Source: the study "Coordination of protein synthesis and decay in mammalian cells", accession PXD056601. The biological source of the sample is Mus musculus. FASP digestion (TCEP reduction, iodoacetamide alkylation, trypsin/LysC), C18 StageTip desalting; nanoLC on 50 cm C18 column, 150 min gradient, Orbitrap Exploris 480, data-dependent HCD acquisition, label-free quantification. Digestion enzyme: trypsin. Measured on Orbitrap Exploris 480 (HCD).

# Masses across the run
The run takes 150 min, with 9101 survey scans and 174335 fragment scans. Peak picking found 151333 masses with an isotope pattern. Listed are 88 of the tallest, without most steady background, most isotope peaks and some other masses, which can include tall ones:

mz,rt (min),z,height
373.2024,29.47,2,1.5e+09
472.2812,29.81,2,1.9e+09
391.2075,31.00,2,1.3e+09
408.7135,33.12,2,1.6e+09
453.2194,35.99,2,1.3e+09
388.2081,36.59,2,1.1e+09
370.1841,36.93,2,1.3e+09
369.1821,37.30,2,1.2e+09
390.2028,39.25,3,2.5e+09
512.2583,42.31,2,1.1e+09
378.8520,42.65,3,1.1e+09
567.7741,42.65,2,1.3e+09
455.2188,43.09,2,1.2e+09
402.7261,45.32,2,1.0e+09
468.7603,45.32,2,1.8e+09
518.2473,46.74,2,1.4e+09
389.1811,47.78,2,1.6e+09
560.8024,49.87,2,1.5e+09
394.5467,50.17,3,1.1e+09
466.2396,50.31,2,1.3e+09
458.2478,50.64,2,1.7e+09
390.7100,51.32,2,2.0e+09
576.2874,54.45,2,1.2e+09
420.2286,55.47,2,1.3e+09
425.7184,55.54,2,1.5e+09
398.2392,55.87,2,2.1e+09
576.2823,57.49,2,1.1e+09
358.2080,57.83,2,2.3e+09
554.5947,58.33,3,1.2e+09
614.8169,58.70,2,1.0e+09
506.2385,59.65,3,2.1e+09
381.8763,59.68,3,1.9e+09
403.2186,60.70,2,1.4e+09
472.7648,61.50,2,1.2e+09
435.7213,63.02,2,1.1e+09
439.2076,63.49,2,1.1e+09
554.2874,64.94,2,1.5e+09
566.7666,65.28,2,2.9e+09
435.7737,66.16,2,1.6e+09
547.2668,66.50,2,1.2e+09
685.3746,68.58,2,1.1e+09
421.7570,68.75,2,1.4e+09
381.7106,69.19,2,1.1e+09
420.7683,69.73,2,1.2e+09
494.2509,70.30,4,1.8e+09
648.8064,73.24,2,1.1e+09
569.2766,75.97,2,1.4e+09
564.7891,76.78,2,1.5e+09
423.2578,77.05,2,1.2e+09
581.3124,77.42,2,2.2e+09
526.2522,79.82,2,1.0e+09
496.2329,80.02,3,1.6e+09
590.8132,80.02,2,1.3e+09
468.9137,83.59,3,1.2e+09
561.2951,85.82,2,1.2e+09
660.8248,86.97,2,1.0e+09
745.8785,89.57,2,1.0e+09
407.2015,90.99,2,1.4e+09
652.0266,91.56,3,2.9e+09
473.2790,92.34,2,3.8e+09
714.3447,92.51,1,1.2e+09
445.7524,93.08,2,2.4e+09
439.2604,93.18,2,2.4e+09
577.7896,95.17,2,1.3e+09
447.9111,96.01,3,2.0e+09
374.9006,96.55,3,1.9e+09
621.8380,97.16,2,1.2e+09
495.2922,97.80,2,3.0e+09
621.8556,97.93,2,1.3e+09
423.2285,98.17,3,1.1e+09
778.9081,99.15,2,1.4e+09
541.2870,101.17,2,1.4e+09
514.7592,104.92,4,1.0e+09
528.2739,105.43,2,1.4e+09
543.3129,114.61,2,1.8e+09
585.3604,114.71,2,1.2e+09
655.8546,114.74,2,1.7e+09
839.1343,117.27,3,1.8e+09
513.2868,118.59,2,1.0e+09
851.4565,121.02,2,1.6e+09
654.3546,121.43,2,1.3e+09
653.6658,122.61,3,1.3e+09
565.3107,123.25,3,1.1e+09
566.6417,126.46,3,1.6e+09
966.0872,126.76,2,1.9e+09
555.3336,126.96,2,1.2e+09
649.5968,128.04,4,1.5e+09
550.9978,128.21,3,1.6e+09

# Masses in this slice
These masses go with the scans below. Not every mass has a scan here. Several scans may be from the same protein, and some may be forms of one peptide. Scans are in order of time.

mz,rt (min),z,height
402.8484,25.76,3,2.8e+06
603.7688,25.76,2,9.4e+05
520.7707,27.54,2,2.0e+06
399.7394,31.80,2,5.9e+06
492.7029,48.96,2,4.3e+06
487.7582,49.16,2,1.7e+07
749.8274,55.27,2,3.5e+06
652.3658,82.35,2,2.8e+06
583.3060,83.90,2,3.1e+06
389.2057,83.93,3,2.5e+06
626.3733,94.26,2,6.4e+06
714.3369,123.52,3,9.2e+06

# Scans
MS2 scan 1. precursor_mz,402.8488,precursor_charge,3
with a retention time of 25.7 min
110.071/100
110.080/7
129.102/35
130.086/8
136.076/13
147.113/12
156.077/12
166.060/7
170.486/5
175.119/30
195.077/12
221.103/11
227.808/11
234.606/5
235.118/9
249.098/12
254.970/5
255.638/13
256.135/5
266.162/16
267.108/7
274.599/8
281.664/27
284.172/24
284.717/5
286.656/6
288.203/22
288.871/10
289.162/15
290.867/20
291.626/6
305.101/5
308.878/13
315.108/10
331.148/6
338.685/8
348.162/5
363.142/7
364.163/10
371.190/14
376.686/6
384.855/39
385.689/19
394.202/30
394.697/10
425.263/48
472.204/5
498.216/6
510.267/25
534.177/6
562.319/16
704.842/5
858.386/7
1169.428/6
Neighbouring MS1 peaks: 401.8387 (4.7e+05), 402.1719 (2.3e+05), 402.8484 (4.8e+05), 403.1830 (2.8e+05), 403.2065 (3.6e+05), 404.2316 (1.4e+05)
Interpreted peaks:
147.113  y1 +K
284.172  y2 +H
510.267  y4 +PE
255.638  y4 2+
858.386  y7 +C[Carbamidomethyl]TS
498.216  y8 2+ +H
129.102  y1-H2O
130.086  y1-NH3
266.162  y2-H2O
195.077  b2-NH3
331.148  b3-H2O
364.163  int PEH
110.071  H immonium
Peptide matches:
- NPHC[Carbamidomethyl]TSPEHK [0.99]

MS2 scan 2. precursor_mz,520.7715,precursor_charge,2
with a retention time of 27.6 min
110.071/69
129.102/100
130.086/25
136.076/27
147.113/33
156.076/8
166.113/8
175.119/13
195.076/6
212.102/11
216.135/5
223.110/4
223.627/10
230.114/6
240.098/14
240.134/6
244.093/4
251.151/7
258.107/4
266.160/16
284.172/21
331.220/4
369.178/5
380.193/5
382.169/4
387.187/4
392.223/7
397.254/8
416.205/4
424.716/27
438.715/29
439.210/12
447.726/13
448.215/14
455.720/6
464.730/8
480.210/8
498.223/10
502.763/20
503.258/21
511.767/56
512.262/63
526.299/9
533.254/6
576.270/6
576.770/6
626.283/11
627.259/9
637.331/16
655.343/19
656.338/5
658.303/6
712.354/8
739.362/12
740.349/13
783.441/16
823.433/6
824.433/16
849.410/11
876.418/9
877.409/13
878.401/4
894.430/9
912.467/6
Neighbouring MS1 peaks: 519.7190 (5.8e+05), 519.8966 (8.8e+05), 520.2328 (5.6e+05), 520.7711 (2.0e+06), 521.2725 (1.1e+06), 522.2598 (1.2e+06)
Interpreted peaks:
147.113  y1 +K
284.172  y2 +H
397.254  y3 +L
526.299  y4 +E
655.343  y5 +E
783.441  y6 +K
392.223  y6 2+
912.467  y7 +E
258.107  b2 +QE
894.430  b7
447.726  b7 2+
129.102  y1-H2O
130.086  y1-NH3
266.160  y2-H2O
637.331  y5-H2O
240.098  b2-H2O
369.178  b3-NH3
498.223  b4-NH3
626.283  b5-H2O
627.259  b5-NH3
739.362  b6-H2O
740.349  b6-NH3
876.418  b7-H2O
877.409  b7-NH3
438.715  b7-H2O 2+
439.210  b7-NH3 2+
230.114  a2
511.767  prec-H2O 2+
512.262  prec-NH3 2+
251.151  int LH
380.193  int ELH
387.187  int EKE
110.071  H immonium
Peptide matches:
- QEKEELHK [0.99]

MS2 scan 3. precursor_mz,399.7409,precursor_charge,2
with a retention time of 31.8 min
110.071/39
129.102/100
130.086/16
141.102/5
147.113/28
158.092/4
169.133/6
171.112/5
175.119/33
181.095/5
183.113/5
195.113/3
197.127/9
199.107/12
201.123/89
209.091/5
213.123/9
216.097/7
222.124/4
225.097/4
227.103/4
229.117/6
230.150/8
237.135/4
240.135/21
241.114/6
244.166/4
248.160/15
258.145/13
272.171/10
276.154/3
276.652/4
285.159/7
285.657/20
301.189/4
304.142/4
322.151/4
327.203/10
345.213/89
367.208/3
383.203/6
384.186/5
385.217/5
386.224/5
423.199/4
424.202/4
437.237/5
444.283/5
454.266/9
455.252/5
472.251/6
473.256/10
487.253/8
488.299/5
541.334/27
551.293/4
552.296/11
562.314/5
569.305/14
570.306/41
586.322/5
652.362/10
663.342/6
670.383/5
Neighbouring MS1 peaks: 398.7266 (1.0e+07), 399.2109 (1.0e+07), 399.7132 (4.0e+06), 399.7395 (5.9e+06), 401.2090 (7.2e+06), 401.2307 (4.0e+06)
Interpreted peaks:
147.113  y1 +K
248.160  y2 +T
345.213  y3 +P
444.283  y4 +V
541.334  y5 +P
670.383  y6 +E
258.145  b2 +KE
454.266  b4 +PV
652.362  b6 +PT
129.102  y1-H2O
130.086  y1-NH3
240.135  b2-H2O
437.237  b4-NH3
230.150  a2
327.203  a3
Peptide matches:
- KEPVPTK [0.99]

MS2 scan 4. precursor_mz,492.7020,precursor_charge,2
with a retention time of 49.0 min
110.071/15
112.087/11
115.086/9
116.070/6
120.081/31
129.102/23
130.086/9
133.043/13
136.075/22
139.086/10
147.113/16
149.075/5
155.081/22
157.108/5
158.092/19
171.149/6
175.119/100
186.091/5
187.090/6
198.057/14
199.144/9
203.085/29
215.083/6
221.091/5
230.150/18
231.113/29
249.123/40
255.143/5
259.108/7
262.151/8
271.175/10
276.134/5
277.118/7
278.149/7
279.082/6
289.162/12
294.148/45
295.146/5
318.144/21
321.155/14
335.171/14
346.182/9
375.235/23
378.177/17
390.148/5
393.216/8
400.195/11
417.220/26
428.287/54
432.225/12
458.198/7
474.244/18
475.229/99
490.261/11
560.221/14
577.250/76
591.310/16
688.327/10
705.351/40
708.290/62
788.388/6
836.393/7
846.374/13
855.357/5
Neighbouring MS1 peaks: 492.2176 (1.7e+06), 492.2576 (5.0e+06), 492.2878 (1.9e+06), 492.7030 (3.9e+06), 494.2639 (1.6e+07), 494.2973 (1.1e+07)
Interpreted peaks:
175.119  y1 +R
289.162  y2 +N
417.220  y3 +Q
577.250  y4 +C[Carbamidomethyl]
708.290  y5 +M
855.357  y6 +F
277.118  b2 +EF
157.108  y1-H2O
158.092  y1-NH3
400.195  y3-NH3
560.221  y4-NH3
259.108  b2-H2O
390.148  b3-H2O
249.123  a2
112.087  R-NH3 immonium
120.081  F immonium
133.043  C(cam) immonium
Peptide matches:
- EFMC[Carbamidomethyl]QNR [0.99]
Looks chimeric with: M[Oxidation]MNTDLSR/2 at m/z 492.22, with y2 262.151, b2 279.082, y3 375.235, y4 490.261, y5 591.310, y6 705.351, y7 836.393

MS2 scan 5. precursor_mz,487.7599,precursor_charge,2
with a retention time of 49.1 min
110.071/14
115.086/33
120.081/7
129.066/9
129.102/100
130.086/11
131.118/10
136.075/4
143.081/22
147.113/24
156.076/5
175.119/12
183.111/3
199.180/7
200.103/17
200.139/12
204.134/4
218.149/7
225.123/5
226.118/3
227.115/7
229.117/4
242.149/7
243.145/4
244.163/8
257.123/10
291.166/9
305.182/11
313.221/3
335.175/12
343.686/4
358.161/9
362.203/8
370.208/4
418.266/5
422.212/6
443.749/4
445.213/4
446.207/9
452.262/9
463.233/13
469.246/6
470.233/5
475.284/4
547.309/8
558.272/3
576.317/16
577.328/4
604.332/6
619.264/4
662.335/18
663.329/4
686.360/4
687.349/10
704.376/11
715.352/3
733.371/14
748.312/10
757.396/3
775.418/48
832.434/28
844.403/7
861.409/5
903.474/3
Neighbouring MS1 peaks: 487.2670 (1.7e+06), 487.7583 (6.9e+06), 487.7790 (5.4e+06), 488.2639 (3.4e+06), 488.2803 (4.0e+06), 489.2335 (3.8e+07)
Interpreted peaks:
147.113  y1 +K
335.175  y3 +GM
463.233  y4 +Q
576.317  y5 +I
704.376  y6 +Q
775.418  y7 +A
832.434  y8 +G
903.474  y9 +A
143.081  b2 +AA
200.103  b3 +G
129.102  y1-H2O
130.086  y1-NH3
446.207  y4-NH3
687.349  y6-NH3
115.086  a2
257.123  int GAQ
370.208  int QIQ
Peptide matches:
- AAGAQIQGMK [0.99]

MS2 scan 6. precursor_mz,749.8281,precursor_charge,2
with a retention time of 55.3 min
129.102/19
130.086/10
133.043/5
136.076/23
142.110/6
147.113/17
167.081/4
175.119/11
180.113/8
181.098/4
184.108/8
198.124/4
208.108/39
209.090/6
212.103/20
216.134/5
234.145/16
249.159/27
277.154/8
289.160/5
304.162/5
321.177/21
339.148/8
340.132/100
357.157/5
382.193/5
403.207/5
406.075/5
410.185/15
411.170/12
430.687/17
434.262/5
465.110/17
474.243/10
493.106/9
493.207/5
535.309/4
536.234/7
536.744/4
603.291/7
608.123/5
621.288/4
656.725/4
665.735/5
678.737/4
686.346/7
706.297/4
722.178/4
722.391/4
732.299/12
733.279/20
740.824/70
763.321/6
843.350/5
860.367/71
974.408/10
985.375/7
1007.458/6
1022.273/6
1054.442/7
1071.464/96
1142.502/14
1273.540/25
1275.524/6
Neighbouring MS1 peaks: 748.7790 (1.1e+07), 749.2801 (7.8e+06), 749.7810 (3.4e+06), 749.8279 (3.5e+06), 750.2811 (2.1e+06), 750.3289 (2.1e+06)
Interpreted peaks:
175.119  y1 +R
289.160  y3 +GG
403.207  y4 +N
474.243  y5 +A
603.291  y6 +E
763.321  y7 +C[Carbamidomethyl]
860.367  y8 +P
430.687  y8 2+
974.408  y9 +N
1071.464  y10 +P
536.234  y10 2+
1142.502  y11 +A
1273.540  y12 +M
357.157  b3 +QPM
843.350  y8-NH3
1054.442  y10-NH3
208.108  b2-H2O
209.090  b2-NH3
339.148  b3-H2O
340.132  b3-NH3
410.185  b4-H2O
411.170  b4-NH3
621.288  b6-H2O
198.124  a2
740.824  prec-H2O 2+
184.108  int PN-CO
212.103  int PN
133.043  C(cam) immonium
Peptide matches:
- QPMAPNPC[Carbamidomethyl]EANGGR [0.99]

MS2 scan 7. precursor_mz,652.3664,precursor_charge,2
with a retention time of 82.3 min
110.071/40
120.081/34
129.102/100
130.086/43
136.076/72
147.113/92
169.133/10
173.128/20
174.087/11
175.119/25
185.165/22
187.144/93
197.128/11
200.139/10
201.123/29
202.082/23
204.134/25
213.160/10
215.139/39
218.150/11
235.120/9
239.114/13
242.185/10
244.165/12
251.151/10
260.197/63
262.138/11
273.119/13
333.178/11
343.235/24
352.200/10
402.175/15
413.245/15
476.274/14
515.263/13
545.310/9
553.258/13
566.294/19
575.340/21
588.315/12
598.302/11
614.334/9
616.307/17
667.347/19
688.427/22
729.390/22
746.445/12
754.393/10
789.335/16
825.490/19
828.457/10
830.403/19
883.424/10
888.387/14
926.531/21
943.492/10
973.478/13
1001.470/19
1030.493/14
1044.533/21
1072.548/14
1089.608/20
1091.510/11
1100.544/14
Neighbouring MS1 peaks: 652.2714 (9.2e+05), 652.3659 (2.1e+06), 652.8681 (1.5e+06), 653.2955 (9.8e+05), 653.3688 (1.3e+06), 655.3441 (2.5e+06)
Interpreted peaks:
147.113  y1 +K
260.197  y2 +I
476.274  y4 +TD
575.340  y5 +V
688.427  y6 +I
825.490  y7 +H
413.245  y7 2+
926.531  y8 +T
1089.608  y9 +Y
545.310  y9 2+
215.139  b2 +TL
616.307  b5 +YTH
729.390  b6 +I
828.457  b7 +V
1044.533  b9 +TD
129.102  y1-H2O
130.086  y1-NH3
242.185  y2-H2O
197.128  b2-H2O
598.302  b5-H2O
187.144  a2
588.315  a5
173.128  int VT-CO
185.165  int IV-CO
201.123  int VT
213.160  int IV
239.114  int TH
251.151  int HI
352.200  int THI
402.175  int YTH
515.263  int LYTH
110.071  H immonium
136.076  Y immonium
Peptide matches:
- TLYTHIVTDIK [0.99]

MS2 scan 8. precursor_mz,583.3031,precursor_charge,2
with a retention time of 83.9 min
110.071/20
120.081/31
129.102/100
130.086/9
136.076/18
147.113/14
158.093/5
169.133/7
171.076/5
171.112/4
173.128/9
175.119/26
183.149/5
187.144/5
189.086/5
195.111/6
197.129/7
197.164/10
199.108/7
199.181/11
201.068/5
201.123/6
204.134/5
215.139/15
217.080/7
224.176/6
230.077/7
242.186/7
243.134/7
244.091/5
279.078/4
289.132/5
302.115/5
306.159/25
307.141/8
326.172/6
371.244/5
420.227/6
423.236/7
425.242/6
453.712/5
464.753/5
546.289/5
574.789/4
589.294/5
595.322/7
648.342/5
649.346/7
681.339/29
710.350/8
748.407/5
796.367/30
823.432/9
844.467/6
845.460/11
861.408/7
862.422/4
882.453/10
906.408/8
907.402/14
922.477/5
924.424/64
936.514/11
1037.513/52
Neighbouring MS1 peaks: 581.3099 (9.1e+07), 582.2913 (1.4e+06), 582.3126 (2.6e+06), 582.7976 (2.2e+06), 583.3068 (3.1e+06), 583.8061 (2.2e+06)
Interpreted peaks:
175.119  y1 +R
306.159  y2 +M
681.339  y5 +VFE
796.367  y6 +D
924.424  y7 +Q
1037.513  y8 +L
242.186  b2 +KL
158.093  y1-NH3
289.132  y2-NH3
906.408  y7-H2O
907.402  y7-NH3
453.712  y7-H2O 2+
224.176  b2-H2O
574.789  prec-NH3 2+
244.091  int QD
120.081  F immonium
Peptide matches:
- KLQDVFEMR [0.99]

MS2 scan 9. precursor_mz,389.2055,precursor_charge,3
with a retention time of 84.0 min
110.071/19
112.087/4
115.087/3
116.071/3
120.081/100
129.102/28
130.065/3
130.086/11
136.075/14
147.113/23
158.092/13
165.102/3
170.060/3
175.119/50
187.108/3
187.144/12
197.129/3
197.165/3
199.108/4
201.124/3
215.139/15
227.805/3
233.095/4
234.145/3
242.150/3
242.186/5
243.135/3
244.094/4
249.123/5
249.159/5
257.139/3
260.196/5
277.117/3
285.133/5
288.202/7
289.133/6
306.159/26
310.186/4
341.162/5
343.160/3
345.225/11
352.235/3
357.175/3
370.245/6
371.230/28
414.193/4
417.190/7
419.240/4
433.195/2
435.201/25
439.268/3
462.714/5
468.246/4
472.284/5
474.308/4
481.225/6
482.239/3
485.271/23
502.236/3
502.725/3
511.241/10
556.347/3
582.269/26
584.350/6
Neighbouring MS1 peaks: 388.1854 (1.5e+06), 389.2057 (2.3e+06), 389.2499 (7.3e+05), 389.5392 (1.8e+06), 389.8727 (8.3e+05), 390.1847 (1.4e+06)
The same neutral mass as scan 8, at another charge and at about the same time. Shared peaks include scan 8's b2, y1 and y2.
Interpreted peaks:
175.119  y1 +R
306.159  y2 +M
435.201  y3 +E
582.269  y4 +F
462.714  y7 2+ +QDV
242.186  b2 +KL
370.245  b3 +Q
485.271  b4 +D
158.092  y1-NH3
289.133  y2-NH3
417.190  y3-H2O
352.235  b3-H2O
468.246  b4-NH3
242.150  int LQ
244.094  int QD
249.123  int FE-CO
277.117  int FE
343.160  int QDV
357.175  int LQD
112.087  R-NH3 immonium
120.081  F immonium
Peptide matches:
- KLQDVFEMR [0.99]

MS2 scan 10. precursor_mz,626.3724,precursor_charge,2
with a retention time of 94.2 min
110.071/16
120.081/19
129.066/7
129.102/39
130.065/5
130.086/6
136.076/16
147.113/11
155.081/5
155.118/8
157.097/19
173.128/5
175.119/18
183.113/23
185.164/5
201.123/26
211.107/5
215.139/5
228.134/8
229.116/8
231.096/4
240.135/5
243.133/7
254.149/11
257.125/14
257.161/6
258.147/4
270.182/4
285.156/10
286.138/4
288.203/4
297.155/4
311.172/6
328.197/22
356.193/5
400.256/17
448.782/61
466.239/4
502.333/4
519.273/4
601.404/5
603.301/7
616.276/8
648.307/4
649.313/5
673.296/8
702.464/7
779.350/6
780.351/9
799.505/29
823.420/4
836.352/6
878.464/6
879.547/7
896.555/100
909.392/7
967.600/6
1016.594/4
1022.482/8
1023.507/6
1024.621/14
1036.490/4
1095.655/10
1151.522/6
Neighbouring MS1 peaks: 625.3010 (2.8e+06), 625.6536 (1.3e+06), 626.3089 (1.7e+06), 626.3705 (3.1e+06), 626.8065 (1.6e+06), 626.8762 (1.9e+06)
Interpreted peaks:
175.119  y1 +R
288.203  y2 +L
502.333  y4 +TL
601.404  y5 +V
799.505  y7 +PT
400.256  y7 2+
896.555  y8 +P
448.782  y8 2+
967.600  y9 +A
1024.621  y10 +G
1095.655  y11 +A
157.097  b2 +GV
228.134  b3 +A
285.156  b4 +G
356.193  b5 +A
129.102  a2
257.161  a4
328.197  a5
129.066  int AG
173.128  int TV-CO
183.113  int TV-H2O
201.123  int TV
215.139  int TL
297.155  int AGAP
Peptide matches:
- GVAGAPPTVTLLR [0.99]

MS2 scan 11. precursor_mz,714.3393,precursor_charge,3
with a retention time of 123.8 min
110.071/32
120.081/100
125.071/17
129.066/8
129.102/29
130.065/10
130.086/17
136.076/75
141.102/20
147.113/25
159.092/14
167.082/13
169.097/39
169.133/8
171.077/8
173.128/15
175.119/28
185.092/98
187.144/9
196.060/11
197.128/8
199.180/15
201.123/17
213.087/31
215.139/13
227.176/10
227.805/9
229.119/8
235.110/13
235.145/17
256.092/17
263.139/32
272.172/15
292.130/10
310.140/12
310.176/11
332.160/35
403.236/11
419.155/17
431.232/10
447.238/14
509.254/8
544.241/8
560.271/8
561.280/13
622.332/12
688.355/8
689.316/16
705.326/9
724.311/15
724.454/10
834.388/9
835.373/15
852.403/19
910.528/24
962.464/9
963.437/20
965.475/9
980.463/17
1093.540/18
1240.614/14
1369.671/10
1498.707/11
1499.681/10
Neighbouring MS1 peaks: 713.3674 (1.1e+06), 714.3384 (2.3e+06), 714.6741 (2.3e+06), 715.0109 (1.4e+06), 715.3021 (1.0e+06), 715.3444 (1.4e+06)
Interpreted peaks:
147.113  y1 +K
310.176  y2 +Y
447.238  y3 +H
561.280  y4 +N
852.403  y6 +QY
980.463  y7 +Q
1093.540  y8 +L
1240.614  y9 +F
1369.671  y10 +E
1498.707  y11 +E
213.087  b2 +DP
310.140  b3 +P
544.241  b5 +AY
129.102  y1-H2O
130.086  y1-NH3
835.373  y6-NH3
963.437  y7-NH3
292.130  b3-H2O
185.092  a2
141.102  int PA-CO
169.097  int PA
201.123  int VE-CO
229.119  int VE
235.110  int AY
235.145  int YV-CO
263.139  int YV
332.160  int PAY
431.232  int PAYV
560.271  int PAYVE
689.316  int PAYVEE
110.071  H immonium
120.081  F immonium
136.076  Y immonium
Peptide matches:
- DPPAYVEEFLQQYNHYK [0.99]

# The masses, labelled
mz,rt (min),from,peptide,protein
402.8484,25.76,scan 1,NPHC[Carbamidomethyl]TSPEHK,Lrp1
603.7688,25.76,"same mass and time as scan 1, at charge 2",NPHC[Carbamidomethyl]TSPEHK,Lrp1
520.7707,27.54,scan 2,QEKEELHK,Cdc42bpb
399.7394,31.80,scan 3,KEPVPTK,Brd4
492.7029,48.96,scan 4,EFMC[Carbamidomethyl]QNR,Lrp1
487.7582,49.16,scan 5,AAGAQIQGMK,Nnt
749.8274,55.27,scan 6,QPMAPNPC[Carbamidomethyl]EANGGR,Lrp1
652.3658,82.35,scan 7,TLYTHIVTDIK,Sdad1
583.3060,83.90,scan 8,KLQDVFEMR,Brd4 (or a close relative)
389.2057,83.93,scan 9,KLQDVFEMR,Brd4 (or a close relative)
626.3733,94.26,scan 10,GVAGAPPTVTLLR,Lrp1
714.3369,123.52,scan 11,DPPAYVEEFLQQYNHYK,Sdad1

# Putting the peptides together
- Scans 1, 4, 6 and 10: 4 peptides of Prolow-density lipoprotein receptor-related protein 1 (Lrp1, Q91ZX7). These scans cover residues 772-784, 1534-1547, 2823-2829 and 2895-2904 of its 4545 residues.
- Scans 3, 8 and 9: 2 peptides of Bromodomain-containing protein 4 (Brd4, Q9ESU6). These scans cover residues 446-454 and 587-593 of its 1400 residues. 1 of the peptides could also come from a close relative.
- Scans 7 and 11: 2 peptides of Protein SDA1 homolog (Sdad1, Q80UZ2). These scans cover residues 23-39 and 136-146 of its 687 residues.